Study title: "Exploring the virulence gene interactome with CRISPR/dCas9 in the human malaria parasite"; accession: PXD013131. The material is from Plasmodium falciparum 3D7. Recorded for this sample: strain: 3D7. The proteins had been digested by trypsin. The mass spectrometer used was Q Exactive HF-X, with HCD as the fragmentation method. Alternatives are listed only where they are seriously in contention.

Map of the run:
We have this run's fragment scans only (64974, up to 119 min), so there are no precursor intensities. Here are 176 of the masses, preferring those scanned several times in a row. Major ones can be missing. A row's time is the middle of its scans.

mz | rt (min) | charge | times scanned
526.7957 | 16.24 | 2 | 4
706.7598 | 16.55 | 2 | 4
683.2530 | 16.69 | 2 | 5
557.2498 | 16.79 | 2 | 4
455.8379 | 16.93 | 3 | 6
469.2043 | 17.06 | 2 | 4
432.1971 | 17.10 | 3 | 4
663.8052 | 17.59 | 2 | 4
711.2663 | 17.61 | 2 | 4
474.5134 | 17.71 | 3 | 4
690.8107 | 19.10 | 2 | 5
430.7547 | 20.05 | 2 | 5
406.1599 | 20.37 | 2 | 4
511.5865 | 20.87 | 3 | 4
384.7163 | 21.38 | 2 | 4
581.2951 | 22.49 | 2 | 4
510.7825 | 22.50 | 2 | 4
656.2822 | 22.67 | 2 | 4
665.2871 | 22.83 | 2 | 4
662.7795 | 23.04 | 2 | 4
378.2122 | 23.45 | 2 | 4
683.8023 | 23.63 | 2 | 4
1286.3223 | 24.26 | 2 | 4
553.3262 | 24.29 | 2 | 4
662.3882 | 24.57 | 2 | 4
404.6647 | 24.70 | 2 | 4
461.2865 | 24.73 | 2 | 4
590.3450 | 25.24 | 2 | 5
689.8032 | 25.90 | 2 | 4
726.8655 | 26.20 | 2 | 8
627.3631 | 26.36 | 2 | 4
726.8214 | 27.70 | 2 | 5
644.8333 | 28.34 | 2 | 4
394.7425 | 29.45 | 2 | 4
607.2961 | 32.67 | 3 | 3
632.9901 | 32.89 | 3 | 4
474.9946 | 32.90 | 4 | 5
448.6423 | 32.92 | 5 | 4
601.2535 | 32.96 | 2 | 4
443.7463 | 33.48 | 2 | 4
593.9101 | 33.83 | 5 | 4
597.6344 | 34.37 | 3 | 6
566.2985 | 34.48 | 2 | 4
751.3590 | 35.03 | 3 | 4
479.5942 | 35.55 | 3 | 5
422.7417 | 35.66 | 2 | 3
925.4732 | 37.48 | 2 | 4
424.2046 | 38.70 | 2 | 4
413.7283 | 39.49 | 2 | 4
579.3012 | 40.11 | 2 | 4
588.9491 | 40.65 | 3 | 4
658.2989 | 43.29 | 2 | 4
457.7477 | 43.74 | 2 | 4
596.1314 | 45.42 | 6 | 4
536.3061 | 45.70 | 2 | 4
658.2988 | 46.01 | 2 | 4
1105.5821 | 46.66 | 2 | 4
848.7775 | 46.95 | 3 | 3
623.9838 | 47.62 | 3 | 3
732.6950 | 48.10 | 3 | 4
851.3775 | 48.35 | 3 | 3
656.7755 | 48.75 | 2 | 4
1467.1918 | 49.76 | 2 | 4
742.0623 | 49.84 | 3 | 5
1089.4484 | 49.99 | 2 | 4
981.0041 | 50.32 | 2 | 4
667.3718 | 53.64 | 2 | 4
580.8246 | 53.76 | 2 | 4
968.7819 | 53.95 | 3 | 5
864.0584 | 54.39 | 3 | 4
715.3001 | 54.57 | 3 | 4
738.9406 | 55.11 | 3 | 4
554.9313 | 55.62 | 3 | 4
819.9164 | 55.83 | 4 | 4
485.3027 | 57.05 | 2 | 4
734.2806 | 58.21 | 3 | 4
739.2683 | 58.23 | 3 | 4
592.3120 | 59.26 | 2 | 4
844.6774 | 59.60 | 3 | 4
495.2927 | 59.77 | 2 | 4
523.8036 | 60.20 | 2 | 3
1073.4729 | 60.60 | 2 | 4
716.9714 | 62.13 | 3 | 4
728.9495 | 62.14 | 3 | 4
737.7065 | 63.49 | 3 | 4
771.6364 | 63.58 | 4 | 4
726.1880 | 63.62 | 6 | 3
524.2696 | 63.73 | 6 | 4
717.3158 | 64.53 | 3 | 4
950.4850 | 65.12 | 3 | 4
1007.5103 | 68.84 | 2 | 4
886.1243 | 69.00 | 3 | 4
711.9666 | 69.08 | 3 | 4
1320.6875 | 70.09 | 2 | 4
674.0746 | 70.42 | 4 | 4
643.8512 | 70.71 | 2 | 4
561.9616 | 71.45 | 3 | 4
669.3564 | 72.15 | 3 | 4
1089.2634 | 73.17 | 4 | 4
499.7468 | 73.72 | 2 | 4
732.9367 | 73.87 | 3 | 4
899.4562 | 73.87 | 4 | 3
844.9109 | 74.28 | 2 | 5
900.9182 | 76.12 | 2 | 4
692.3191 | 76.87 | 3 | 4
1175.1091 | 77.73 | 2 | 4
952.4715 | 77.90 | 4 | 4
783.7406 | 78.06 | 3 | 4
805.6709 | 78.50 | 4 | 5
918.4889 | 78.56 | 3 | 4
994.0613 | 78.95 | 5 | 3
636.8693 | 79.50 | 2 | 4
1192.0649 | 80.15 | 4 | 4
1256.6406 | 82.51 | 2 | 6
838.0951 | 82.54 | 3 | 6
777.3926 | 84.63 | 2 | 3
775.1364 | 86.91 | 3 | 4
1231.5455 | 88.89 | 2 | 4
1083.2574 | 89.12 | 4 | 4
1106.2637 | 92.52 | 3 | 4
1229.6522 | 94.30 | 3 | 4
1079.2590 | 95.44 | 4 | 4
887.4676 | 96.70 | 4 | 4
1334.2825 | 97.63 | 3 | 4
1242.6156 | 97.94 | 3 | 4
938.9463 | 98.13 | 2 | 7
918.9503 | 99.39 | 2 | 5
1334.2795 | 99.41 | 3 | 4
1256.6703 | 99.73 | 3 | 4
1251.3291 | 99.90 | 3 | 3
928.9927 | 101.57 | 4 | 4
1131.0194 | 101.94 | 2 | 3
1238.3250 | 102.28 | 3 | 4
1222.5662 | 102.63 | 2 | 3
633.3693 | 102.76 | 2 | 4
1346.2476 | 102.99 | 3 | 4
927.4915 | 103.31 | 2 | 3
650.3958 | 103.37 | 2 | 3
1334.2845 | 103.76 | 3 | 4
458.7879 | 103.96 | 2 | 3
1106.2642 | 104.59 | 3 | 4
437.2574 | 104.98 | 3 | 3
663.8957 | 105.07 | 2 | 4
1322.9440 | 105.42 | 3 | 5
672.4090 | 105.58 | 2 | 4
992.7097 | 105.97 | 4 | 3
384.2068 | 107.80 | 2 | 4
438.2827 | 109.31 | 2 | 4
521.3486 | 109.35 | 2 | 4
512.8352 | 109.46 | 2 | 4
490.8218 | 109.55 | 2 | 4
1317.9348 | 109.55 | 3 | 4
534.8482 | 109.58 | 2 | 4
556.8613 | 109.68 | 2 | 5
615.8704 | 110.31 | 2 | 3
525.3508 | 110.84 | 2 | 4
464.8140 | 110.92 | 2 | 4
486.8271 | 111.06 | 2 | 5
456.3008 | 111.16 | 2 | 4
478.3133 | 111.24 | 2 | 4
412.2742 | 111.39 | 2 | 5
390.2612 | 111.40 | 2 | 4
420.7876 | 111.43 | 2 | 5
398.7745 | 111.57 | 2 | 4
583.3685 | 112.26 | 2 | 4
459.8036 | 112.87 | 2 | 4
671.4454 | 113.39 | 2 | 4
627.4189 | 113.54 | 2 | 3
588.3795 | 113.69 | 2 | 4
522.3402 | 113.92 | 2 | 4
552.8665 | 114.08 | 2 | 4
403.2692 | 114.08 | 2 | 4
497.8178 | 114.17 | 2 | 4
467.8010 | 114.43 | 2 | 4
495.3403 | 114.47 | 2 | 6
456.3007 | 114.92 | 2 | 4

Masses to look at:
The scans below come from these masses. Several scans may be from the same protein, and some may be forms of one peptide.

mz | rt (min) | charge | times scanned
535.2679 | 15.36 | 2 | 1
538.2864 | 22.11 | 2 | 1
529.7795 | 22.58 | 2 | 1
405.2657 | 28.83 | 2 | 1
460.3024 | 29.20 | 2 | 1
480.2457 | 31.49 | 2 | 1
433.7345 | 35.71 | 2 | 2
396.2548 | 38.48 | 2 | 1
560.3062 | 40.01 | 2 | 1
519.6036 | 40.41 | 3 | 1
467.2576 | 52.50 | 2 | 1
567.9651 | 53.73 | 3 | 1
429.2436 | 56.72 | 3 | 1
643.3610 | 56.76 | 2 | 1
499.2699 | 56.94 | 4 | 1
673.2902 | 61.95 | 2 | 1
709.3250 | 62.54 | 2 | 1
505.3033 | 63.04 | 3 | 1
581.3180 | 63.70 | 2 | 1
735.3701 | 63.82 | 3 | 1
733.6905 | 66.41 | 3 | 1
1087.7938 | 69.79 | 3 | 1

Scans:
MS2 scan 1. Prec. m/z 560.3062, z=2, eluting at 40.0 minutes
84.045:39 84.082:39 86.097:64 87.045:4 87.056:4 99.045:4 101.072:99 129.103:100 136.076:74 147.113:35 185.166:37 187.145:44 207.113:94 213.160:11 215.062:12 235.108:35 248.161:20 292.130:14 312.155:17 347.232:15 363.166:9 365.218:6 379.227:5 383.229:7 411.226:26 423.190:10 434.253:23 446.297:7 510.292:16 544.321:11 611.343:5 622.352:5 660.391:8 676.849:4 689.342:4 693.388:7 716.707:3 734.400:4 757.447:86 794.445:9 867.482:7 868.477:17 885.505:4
Peak annotations: 147.113 [y1 +K], 248.161 [y2 +T], 347.232 [y3 +V], 446.297 [y4 +V], 660.391 [y6 +VD], 757.447 [y7 +P], 379.227 [y7++], 885.505 [y8 +Q], 235.108 [b2 +AY], 363.166 [b3 +Q], 129.103 [y1-H2O], 868.477 [y8-NH3], 434.253 [y8-H2O++], 207.113 [a2], 292.130 [int YQ], 312.155 [int PVD], 411.226 [int PVDV], 510.292 [int PVDVV], 611.343 [int PVDVVT], 84.045 [immonium Q-NH3], 84.082 [immonium K-NH3], 101.072 [immonium Q], 136.076 [immonium Y]
Peptide call: AYQPVDVVTK
Conf.: 99%
Alternatives: nothing close
From: Inner membrane complex protein 1c, putative (PF3D7_1003600, Q8IK01)

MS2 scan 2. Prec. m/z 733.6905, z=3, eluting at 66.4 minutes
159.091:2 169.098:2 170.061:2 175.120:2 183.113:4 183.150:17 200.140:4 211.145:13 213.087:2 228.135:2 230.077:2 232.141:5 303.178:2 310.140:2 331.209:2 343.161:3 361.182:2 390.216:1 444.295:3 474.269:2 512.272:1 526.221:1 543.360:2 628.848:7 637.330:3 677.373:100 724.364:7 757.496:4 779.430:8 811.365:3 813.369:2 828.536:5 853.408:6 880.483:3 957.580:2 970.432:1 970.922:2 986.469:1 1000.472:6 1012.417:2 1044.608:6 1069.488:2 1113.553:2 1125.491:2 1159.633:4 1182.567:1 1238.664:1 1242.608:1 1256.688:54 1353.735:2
Peak annotations: 175.120 [y1 +R], 232.141 [y2 +G], 361.182 [y3 +E], 474.269 [y4 +I], 637.330 [y5 +Y], 724.364 [y6 +S], 853.408 [y7 +E], 1000.472 [y8 +F], 1113.553 [y9 +L], 1242.608 [y10 +E], 986.469 [y16++], 228.135 [b2 +QV], 811.365 [b7-H2O], 1069.488 [b9-NH3], 1182.567 [b10-NH3], 200.140 [a2]
Peptide call: QVQDQTEKELFESYIEGR
Conf.: 99%
Alternatives: nothing close
From: Prothrombin (F2, P00735, Bos taurus), a common contaminant

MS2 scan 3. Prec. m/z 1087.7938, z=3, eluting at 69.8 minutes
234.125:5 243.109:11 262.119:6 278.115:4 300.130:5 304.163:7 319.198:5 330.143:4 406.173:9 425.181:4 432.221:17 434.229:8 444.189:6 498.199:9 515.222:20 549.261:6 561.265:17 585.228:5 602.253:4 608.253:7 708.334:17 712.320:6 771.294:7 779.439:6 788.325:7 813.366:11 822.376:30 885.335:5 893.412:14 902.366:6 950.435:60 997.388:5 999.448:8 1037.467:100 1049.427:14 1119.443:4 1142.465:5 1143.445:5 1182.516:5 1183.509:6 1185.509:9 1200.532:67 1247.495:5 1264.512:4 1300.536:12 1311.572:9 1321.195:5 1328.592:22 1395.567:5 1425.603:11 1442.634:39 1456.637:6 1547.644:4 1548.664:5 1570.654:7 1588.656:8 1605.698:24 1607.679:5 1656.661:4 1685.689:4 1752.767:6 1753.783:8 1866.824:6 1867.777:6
Peak annotations: 304.163 [y2 +ER], 432.221 [y3 +Q], 561.265 [y4 +E], 708.334 [y5 +F], 822.376 [y6 +N], 893.412 [y7 +A], 950.435 [y8 +G], 1037.467 [y9 +S], 1200.532 [y10 +Y], 1328.592 [y11 +Q], 1442.634 [y12 +N], 1605.698 [y13 +Y], 1752.767 [y14 +F], 1866.824 [y15 +N], 330.143 [b3 +SQN], 444.189 [b4 +N], 515.222 [b5 +A], 602.253 [b6 +S], 788.325 [b8 +GE], 902.366 [b9 +N], 1049.427 [b10 +F], 1264.512 [b12 +SQ], 1395.567 [b13 +M], 1656.661 [b15 +NF], 1182.516 [y10-H2O], 1183.509 [y10-NH3], 1311.572 [y11-NH3], 1425.603 [y12-NH3], 1588.656 [y13-NH3], 498.199 [b5-NH3], 585.228 [b6-NH3], 771.294 [b8-NH3], 885.335 [b9-NH3], 1119.443 [b11-NH3], 1247.495 [b12-NH3], 234.125 [int NF-CO], 243.109 [int QN], 262.119 [int NF], 278.115 [int YN], 300.130 [int NNA], 406.173 [int YNQ], 425.181 [int NFY], 1753.783 [y14 isotope]
Peptide call: SQNNASGENFSQMNFYNQYSGANFEQER
Conf.: 99%
Alternatives: nothing close
From: Inner membrane complex protein 1c, putative (PF3D7_1003600, Q8IK01)

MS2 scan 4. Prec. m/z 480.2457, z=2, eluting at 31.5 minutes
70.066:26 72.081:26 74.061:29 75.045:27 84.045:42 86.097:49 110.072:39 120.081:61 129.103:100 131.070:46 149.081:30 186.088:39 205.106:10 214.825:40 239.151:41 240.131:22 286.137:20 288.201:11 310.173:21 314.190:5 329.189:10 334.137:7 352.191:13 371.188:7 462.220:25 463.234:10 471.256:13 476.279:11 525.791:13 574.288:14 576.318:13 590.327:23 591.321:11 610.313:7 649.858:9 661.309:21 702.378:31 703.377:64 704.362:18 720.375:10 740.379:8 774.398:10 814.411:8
Peak annotations: 310.173 [y2 +YK], 574.288 [y4 +TY], 661.309 [y5 +S], 774.398 [y6 +I], 186.088 [b2 +AN], 129.103 [y1-H2O], 74.061 [immonium T], 86.097 [immonium L/I]
Peptide call: ANISTYYK
Conf.: 90%
Alternatives: nothing close
From: Rhoptry neck protein 4 (PF3D7_1116000, Q8IIK5)

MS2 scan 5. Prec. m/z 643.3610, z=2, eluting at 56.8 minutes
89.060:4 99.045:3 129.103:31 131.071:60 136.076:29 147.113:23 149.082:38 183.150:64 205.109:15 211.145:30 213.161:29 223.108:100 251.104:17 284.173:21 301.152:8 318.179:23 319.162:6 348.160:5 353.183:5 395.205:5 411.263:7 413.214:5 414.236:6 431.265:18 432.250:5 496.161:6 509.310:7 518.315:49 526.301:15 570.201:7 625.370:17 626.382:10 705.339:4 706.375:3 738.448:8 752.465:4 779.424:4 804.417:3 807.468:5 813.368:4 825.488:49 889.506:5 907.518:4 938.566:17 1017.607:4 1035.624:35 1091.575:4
Peak annotations: 147.113 [y1 +K], 284.173 [y2 +H], 413.214 [y3 +E], 526.301 [y4 +L], 625.370 [y5 +V], 738.448 [y6 +L], 825.488 [y7 +S], 938.566 [y8 +L], 1035.624 [y9 +P], 518.315 [y9++], 251.104 [b2 +SY], 348.160 [b3 +P], 129.103 [y1-H2O], 395.205 [y3-H2O], 807.468 [y7-H2O], 1017.607 [y9-H2O], 509.310 [y9-H2O++], 223.108 [a2], 183.150 [int PL-CO], 211.145 [int PL], 213.161 [int LV], 411.263 [int PLSL], 136.076 [immonium Y]
Peptide call: SYPLSLVLEHK
Conf.: 99%
Alternatives: nothing close
From: Cytoadherence-linked asexual protein 3.1 (CLAG3.1, O77310) (or a close relative)

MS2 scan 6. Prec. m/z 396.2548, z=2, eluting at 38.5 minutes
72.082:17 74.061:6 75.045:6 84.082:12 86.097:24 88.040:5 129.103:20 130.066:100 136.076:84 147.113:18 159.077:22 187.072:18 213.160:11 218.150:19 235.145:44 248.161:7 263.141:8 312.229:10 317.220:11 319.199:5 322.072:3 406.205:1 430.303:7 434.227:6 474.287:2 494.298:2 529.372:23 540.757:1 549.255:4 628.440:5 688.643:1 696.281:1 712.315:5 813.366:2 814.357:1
Peak annotations: 147.113 [y1 +K], 218.150 [y2 +A], 317.220 [y3 +V], 430.303 [y4 +L], 529.372 [y5 +V], 628.440 [y6 +V], 263.141 [b2 +YV], 129.103 [y1-H2O], 235.145 [a2], 213.160 [int VL], 312.229 [int VVL], 72.082 [immonium V], 84.082 [immonium K-NH3], 86.097 [immonium L/I], 136.076 [immonium Y]
Peptide call: YVVLVAK
Conf.: 99%
Alternatives: nothing close
From: 40S ribosomal protein S7 (PF3D7_1302800, Q8IET7)

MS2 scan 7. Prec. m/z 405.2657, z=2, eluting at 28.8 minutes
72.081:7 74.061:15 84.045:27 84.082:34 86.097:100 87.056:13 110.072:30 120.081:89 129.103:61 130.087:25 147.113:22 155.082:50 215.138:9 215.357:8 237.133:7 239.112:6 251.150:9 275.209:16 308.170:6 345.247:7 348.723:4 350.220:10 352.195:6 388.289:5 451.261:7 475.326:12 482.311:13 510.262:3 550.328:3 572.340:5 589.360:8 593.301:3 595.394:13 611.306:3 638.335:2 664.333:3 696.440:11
Peak annotations: 147.113 [y1 +K], 345.247 [y3 +VV], 482.311 [y4 +H], 595.394 [y5 +I], 696.440 [y6 +T], 348.723 [y6++], 215.138 [b2 +LT], 129.103 [y1-H2O], 130.087 [y1-NH3], 350.220 [int IHV], 72.081 [immonium V], 74.061 [immonium T], 84.082 [immonium K-NH3], 86.097 [immonium L/I], 110.072 [immonium H]
Peptide call: LTIHVVK
Conf.: 99%
Alternatives: nothing close
From: 60S ribosomal protein L34 (PF3D7_0710600, Q8IBY4)

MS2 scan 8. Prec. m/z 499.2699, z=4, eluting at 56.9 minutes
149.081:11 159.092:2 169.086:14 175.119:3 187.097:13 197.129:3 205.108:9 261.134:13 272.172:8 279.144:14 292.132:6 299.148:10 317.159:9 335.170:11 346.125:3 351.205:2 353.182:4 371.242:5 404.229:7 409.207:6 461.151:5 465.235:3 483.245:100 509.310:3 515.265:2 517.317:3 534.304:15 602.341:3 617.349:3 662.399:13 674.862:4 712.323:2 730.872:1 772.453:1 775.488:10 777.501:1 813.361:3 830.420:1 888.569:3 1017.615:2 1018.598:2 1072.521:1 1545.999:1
Peak annotations: 175.119 [y1 +R], 272.172 [y2 +P], 371.242 [y3 +V], 534.304 [y4 +Y], 662.399 [y5 +K], 775.488 [y6 +I], 888.569 [y7 +I], 1017.615 [y8 +E], 509.310 [y8++], 617.349 [y10++ +SE], 674.862 [y11++ +D], 404.229 [b3 +FKQ], 517.317 [b4 +I], 346.125 [int SEE], 461.151 [int EDSE]
Peptide call: FKQIEDSEEIIKYVPR
Conf.: 99%
Alternatives: nothing close
From: Inner membrane complex protein 1c, putative (PF3D7_1003600, Q8IK01)

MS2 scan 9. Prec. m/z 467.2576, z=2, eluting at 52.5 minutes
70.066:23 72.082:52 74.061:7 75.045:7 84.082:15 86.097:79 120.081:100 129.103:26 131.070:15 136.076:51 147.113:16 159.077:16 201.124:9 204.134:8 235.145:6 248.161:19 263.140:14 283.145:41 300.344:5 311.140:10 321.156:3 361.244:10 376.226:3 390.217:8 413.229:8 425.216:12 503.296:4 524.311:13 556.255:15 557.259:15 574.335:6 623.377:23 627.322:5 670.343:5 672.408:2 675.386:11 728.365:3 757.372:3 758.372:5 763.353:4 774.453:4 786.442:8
Peak annotations: 147.113 [y1 +K], 248.161 [y2 +T], 361.244 [y3 +L], 524.311 [y4 +Y], 623.377 [y5 +V], 786.442 [y6 +Y], 311.140 [b2 +FY], 129.103 [y1-H2O], 283.145 [a2], 235.145 [int YV-CO], 263.140 [int YV], 376.226 [int VYL], 72.082 [immonium V], 74.061 [immonium T], 84.082 [immonium K-NH3], 86.097 [immonium L/I], 120.081 [immonium F], 136.076 [immonium Y]
Peptide call: FYVYLTK
Conf.: 99%
Alternatives: nothing close
From: Cytoadherence-linked asexual protein 3.1 (CLAG3.1, O77310) (or a close relative)

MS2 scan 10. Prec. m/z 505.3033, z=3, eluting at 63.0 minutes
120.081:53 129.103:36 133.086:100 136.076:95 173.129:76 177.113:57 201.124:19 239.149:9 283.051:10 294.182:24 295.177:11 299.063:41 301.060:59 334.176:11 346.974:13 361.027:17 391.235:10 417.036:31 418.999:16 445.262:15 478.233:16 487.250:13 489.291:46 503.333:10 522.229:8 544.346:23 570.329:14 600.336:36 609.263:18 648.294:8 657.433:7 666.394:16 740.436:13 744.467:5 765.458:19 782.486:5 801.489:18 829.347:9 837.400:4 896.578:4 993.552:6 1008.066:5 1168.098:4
Peak annotations: 544.346 [y5], 657.433 [y6 +L], 744.467 [y7 +S], 801.489 [y8 +G], 487.250 [b5], 600.336 [b6 +I], 129.103 [y1-H2O], 295.177 [b3-H2O]
Peptide call: KPSSSIIGSLGNLIK
Conf.: 90%
Alternatives: nothing close
From: Rhoptry neck protein 4 (PF3D7_1116000, Q8IIK5)

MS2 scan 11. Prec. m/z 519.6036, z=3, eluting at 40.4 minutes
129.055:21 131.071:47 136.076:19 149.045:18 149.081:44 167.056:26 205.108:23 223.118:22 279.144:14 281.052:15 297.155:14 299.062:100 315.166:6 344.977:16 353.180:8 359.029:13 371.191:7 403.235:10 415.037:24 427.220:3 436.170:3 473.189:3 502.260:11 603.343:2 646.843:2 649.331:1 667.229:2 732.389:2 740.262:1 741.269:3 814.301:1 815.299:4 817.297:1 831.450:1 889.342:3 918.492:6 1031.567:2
Peak annotations: 603.343 [y5], 732.389 [y6 +E], 831.450 [y7 +V], 918.492 [y8 +S], 1031.567 [y9 +I], 646.843 [y12++ +GGF], 136.076 [immonium Y]
Peptide call: YTGGFISVEDKNVK
Conf.: 90%
Alternatives: nothing close
From: Mitochondrial-processing peptidase subunit alpha, putative (PF3D7_0523100, Q8I3N3)

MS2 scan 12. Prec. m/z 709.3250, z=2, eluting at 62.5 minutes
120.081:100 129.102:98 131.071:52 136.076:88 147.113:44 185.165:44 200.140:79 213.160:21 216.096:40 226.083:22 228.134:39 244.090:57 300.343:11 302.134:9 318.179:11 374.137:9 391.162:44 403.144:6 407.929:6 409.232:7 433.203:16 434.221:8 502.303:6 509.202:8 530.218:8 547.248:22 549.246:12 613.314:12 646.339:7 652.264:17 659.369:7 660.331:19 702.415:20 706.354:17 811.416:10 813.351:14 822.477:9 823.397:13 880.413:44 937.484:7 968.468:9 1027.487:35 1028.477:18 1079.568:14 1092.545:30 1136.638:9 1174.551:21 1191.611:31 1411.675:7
Peak annotations: 147.113 [y1 +K], 433.203 [y4 +GDN], 547.248 [y5 +N], 660.331 [y6 +L], 823.397 [y7 +Y], 880.413 [y8 +G], 1027.487 [y9 +F], 1174.551 [y10 +F], 244.090 [b2 +NE], 391.162 [b3 +F], 129.102 [y1-H2O], 530.218 [y5-NH3], 226.083 [b2-H2O], 374.137 [b3-NH3], 216.096 [a2], 200.140 [int LN-CO], 228.134 [int LN], 120.081 [immonium F], 136.076 [immonium Y]
Peptide call: NEFFGYLNGDNK
Conf.: 99%
Alternatives: nothing close
From: Uncharacterized protein (PF3D7_0204200, Q8I665)

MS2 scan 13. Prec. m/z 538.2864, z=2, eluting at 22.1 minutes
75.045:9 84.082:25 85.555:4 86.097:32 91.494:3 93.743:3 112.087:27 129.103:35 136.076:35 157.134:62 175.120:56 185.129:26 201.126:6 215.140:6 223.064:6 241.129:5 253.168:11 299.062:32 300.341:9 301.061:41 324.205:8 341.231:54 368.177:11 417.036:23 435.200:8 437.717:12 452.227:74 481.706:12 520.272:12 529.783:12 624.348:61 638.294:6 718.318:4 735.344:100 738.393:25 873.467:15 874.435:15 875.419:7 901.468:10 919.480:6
Peak annotations: 175.120 [y1 +R], 452.227 [y3 +NY], 638.294 [y5 +AD], 735.344 [y6 +P], 368.177 [y6++], 185.129 [b2 +AL], 341.231 [b3 +R], 624.348 [b6 +PAD], 738.393 [b7 +N], 435.200 [y3-NH3], 718.318 [y6-NH3], 437.717 [y7-NH3++], 324.205 [b3-NH3], 157.134 [a2], 86.097 [immonium L/I], 112.087 [immonium R-NH3], 136.076 [immonium Y]
Peptide call: ALRPADNYR
Conf.: 99%
Alternatives: nothing close
From: 60S ribosomal protein L34 (PF3D7_0710600, Q8IBY4)

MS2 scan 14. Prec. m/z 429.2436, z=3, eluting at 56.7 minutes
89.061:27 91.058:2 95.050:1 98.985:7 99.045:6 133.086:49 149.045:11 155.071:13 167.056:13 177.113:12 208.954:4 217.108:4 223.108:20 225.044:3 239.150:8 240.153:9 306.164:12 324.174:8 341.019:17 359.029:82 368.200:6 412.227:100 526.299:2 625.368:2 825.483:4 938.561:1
Same neutral mass as scan 5, at another charge and at about the same time. The peaks in common include that scan's y4, y5, y7 and y8.
Peak annotations: 526.299 [y4], 625.368 [y5 +V], 825.483 [y7 +SL], 938.561 [y8 +L], 223.108 [a2]
Peptide call: SYPLSLVLEHK
Conf.: 90%
Alternatives: nothing close
From: Cytoadherence-linked asexual protein 3.1 (CLAG3.1, O77310) (or a close relative)

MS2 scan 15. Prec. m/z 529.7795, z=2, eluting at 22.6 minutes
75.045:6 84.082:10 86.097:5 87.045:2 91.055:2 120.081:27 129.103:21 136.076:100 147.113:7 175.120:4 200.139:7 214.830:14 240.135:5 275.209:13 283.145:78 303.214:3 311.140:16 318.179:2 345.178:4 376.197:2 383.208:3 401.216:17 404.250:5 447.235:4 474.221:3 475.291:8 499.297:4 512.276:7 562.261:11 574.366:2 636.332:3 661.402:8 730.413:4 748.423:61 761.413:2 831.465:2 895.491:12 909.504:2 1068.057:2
Peak annotations: 147.113 [y1 +K], 275.209 [y2 +K], 404.250 [y3 +E], 475.291 [y4 +A], 748.423 [y7 +SSV], 895.491 [y8 +F], 311.140 [b2 +YF], 129.103 [y1-H2O], 730.413 [y7-H2O], 283.145 [a2], 345.178 [int SSVA], 84.082 [immonium K-NH3], 120.081 [immonium F], 136.076 [immonium Y]
Peptide call: YFSSVAEKK
Conf.: 99%
Alternatives: nothing close
From: 60S ribosomal protein L27a, putative (PF3D7_0618300, C6KT23)

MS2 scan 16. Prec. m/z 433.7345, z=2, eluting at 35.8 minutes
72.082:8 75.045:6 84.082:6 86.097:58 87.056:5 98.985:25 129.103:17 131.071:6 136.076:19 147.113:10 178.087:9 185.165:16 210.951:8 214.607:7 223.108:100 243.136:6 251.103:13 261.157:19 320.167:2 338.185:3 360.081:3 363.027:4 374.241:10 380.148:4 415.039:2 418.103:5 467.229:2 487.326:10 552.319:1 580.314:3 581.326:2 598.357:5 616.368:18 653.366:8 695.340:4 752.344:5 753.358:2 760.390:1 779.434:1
Peak annotations: 147.113 [y1 +K], 261.157 [y2 +N], 374.241 [y3 +L], 487.326 [y4 +L], 616.368 [y5 +E], 779.434 [y6 +Y], 251.103 [b2 +SY], 380.148 [b3 +E], 129.103 [y1-H2O], 598.357 [y5-H2O], 223.108 [a2], 243.136 [int EL], 84.082 [immonium K-NH3], 86.097 [immonium L/I], 87.056 [immonium N], 136.076 [immonium Y]
Peptide call: SYELLNK
Conf.: 99%
Alternatives: nothing close
From: Inner membrane complex protein 1c, putative (PF3D7_1003600, Q8IK01)

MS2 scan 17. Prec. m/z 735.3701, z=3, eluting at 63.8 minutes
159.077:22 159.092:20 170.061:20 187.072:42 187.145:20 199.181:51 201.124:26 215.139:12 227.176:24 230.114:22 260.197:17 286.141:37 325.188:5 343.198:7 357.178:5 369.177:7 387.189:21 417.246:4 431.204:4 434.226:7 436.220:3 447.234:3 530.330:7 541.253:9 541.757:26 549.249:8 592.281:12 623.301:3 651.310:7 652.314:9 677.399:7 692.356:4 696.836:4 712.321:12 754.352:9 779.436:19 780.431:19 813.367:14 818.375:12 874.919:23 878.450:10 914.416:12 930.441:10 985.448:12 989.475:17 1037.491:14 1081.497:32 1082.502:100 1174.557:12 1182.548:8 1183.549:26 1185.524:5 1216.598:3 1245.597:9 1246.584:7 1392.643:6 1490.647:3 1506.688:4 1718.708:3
Peak annotations: 260.197 [y2 +LK], 1037.491 [y8], 1174.557 [y9 +H], 1245.597 [y10 +A], 623.301 [y10++], 1392.643 [y11 +F], 696.836 [y11++], 1506.688 [y12 +N], 818.375 [y13++ +E], 874.919 [y14++ +L], 989.475 [y16++ +TQ], 227.176 [b2 +LL], 930.441 [y15-NH3++], 199.181 [a2], 325.188 [int LTQ-H2O], 343.198 [int LTQ], 357.178 [int LEN]
Peptide call: LLTQLENFAHEQNYNELK
Conf.: 99%
Alternatives: nothing close
From: N-acetyltransferase, GNAT family, putative (PF3D7_1437000, Q8IL96)

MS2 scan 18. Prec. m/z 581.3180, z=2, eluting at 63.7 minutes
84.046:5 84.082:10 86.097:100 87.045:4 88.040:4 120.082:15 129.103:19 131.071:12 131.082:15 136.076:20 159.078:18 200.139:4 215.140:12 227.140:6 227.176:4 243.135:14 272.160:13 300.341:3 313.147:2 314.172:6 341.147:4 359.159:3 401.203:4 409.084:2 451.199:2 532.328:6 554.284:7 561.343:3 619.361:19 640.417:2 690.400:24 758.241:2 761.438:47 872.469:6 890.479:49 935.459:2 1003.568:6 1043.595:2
Peak annotations: 532.328 [y4], 619.361 [y5 +S], 690.400 [y6 +A], 761.438 [y7 +A], 890.479 [y8 +E], 1003.568 [y9 +I], 159.078 [b2 +SA], 272.160 [b3 +I], 401.203 [b4 +E], 872.469 [y8-H2O], 131.082 [a2], 215.140 [int IE-CO], 227.176 [int IL], 243.135 [int IE], 314.172 [int AIE], 359.159 [int EAAS], 84.046 [immonium E-H2O], 86.097 [immonium L/I]
Peptide call: SAIEAASMILR
Conf.: 99%
Alternatives: nothing close
From: T-complex protein 1 subunit gamma (PF3D7_1229500, Q8I5C4)

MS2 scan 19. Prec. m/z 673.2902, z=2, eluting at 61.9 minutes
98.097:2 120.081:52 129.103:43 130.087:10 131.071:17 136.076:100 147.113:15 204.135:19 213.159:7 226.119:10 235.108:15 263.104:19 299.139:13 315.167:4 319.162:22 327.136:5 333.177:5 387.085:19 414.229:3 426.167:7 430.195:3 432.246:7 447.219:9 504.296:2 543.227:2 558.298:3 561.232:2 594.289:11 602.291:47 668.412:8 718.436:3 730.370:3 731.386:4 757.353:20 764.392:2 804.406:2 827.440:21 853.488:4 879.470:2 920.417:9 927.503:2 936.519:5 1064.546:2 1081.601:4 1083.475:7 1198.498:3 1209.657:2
Peak annotations: 147.113 [y1 +K], 204.135 [y2 +G], 333.177 [y3 +E], 447.219 [y4 +N], 594.289 [y5 +F], 757.353 [y6 +Y], 920.417 [y7 +Y], 1083.475 [y8 +Y], 1198.498 [y9 +D], 263.104 [b2 +FD], 426.167 [b3 +Y], 129.103 [y1-H2O], 130.087 [y1-NH3], 315.167 [y3-H2O], 430.195 [y4-NH3], 235.108 [a2], 299.139 [int YY-CO], 327.136 [int YY], 120.081 [immonium F], 136.076 [immonium Y]
Peptide call: FDYYYFNEGK
Conf.: 99%
Alternatives: nothing close
From: Mitochondrial-processing peptidase subunit alpha, putative (PF3D7_0523100, Q8I3N3)

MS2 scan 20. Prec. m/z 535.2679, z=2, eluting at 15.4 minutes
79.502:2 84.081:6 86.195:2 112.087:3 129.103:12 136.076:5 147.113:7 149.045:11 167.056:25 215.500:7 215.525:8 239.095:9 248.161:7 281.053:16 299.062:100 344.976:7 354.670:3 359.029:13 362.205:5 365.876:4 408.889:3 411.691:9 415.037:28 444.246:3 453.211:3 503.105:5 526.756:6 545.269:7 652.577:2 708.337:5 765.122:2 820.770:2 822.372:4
Peak annotations: 147.113 [y1 +K], 248.161 [y2 +T], 362.205 [y3 +N], 545.269 [b4], 708.337 [b5 +Y], 354.670 [b5++], 822.372 [b6 +N], 411.691 [b6++], 129.103 [y1-H2O], 453.211 [b7-H2O++], 526.756 [p-NH3++], 84.081 [immonium K-NH3], 112.087 [immonium R-NH3], 136.076 [immonium Y]
Peptide call: RHNHYNTK
Conf.: 98%
Alternatives: nothing close
From: 60S ribosomal protein L34 (PF3D7_0710600, Q8IBY4)

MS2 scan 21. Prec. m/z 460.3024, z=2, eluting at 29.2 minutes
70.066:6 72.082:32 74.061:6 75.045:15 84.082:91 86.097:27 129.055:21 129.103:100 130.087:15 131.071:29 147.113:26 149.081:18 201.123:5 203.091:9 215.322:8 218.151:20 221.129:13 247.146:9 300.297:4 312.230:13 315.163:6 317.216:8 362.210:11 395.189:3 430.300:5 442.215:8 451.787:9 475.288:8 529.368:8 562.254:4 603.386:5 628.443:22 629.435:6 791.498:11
Against scan 6, this peptide measures about 128.10 Da heavier. Recurring here: that scan's y1, y2, y3, y4, y5 and y6.
Peak annotations: 147.113 [y1 +K], 218.151 [y2 +A], 317.216 [y3 +V], 430.300 [y4 +L], 529.368 [y5 +V], 628.443 [y6 +V], 791.498 [y7 +Y], 603.386 [b5], 129.103 [y1-H2O], 130.087 [y1-NH3], 201.123 [y2-NH3], 451.787 [p-NH3++], 312.230 [int VVL], 475.288 [int YVVL], 72.082 [immonium V], 84.082 [immonium K-NH3], 86.097 [immonium L/I]
Peptide call: KYVVLVAK
Conf.: 99%
Alternatives: nothing close
From: 40S ribosomal protein S7 (PF3D7_1302800, Q8IET7)

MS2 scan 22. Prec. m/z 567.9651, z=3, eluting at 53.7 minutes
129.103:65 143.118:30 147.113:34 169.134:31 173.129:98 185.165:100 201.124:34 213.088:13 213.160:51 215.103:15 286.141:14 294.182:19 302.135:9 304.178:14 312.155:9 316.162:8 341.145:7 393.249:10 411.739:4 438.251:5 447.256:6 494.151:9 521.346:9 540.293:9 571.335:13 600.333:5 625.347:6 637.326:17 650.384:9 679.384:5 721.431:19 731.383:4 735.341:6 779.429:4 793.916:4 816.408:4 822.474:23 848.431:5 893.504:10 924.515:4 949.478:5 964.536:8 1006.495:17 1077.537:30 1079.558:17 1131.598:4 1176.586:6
Peak annotations: 147.113 [y1 +K], 735.341 [y6], 848.431 [y7 +L], 949.478 [y8 +T], 1006.495 [y9 +G], 1077.537 [y10 +A], 1176.586 [y11 +V], 637.326 [y12++ +P], 201.124 [b2 +SI], 625.347 [b6], 129.103 [y1-H2O], 173.129 [a2], 312.155 [int DPV]
Peptide call: SIIDPVAGTLSNHYSK
Conf.: 99%
Alternatives: nothing close
From: Splicing factor 3B subunit 3, putative (PF3D7_1234800, Q8I574)

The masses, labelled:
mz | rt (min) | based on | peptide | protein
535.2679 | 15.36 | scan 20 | RHNHYNTK | 60S ribosomal protein L34 (Q8IBY4)
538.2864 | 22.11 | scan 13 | ALRPADNYR | 60S ribosomal protein L34 (Q8IBY4)
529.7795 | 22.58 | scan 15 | YFSSVAEKK | 60S ribosomal protein L27a, putative (C6KT23)
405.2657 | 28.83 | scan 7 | LTIHVVK | 60S ribosomal protein L34 (Q8IBY4)
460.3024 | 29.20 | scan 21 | KYVVLVAK | 40S ribosomal protein S7 (Q8IET7)
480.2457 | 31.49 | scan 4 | ANISTYYK | Rhoptry neck protein 4 (Q8IIK5)
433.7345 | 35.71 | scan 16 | SYELLNK | Inner membrane complex protein 1c, putative (Q8IK01)
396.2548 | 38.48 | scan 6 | YVVLVAK | 40S ribosomal protein S7 (Q8IET7)
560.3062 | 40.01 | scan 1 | AYQPVDVVTK | Inner membrane complex protein 1c, putative (Q8IK01)
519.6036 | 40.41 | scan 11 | YTGGFISVEDKNVK | Mitochondrial-processing peptidase subunit alpha, putative (Q8I3N3)
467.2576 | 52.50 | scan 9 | FYVYLTK | CLAG3.1 (or a close relative)
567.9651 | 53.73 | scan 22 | SIIDPVAGTLSNHYSK | Splicing factor 3B subunit 3, putative (Q8I574)
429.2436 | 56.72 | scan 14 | SYPLSLVLEHK | CLAG3.1 (or a close relative)
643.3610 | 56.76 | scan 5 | SYPLSLVLEHK | CLAG3.1 (or a close relative)
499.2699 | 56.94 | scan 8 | FKQIEDSEEIIKYVPR | Inner membrane complex protein 1c, putative (Q8IK01)
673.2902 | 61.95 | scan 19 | FDYYYFNEGK | Mitochondrial-processing peptidase subunit alpha, putative (Q8I3N3)
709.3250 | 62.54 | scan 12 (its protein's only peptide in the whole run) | NEFFGYLNGDNK | Uncharacterized protein (Q8I665) (rests on one peptide)
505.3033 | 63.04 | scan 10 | KPSSSIIGSLGNLIK | Rhoptry neck protein 4 (Q8IIK5)
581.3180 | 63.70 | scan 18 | SAIEAASMILR | T-complex protein 1 subunit gamma (Q8I5C4)
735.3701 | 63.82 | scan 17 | LLTQLENFAHEQNYNELK | N-acetyltransferase, GNAT family, putative (Q8IL96)
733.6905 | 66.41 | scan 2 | QVQDQTEKELFESYIEGR | F2 of Bos taurus, a contaminant
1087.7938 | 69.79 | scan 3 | SQNNASGENFSQMNFYNQYSGANFEQER | Inner membrane complex protein 1c, putative (Q8IK01)

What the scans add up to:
- Scans 1, 3, 8 and 16: 4 peptides of Inner membrane complex protein 1c, putative (PF3D7_1003600, Q8IK01). These scans cover residues 34-43, 140-155, 208-214 and 220-247 of its 281 residues.
- Scans 4 and 10: 2 peptides of Rhoptry neck protein 4 (PF3D7_1116000, Q8IIK5). These scans cover residues 1020-1042 of its 1201 residues.
- Scans 5, 9 and 14: 2 peptides of Cytoadherence-linked asexual protein 3.1 (CLAG3.1, O77310). These scans cover residues 566-572 and 714-724 of its 1417 residues. Each could also come from a close relative.
- Scans 6 and 21: 2 peptides of 40S ribosomal protein S7 (PF3D7_1302800, Q8IET7). These scans cover residues 90-97 of its 194 residues.
- Scans 7, 13 and 20: 3 peptides of 60S ribosomal protein L34 (PF3D7_0710600, Q8IBY4). These scans cover residues 9-16, 30-36 and 56-64 of its 150 residues.
- Scans 11 and 19: 2 peptides of Mitochondrial-processing peptidase subunit alpha, putative (PF3D7_0523100, Q8I3N3). These scans cover residues 63-72 and 324-337 of its 534 residues.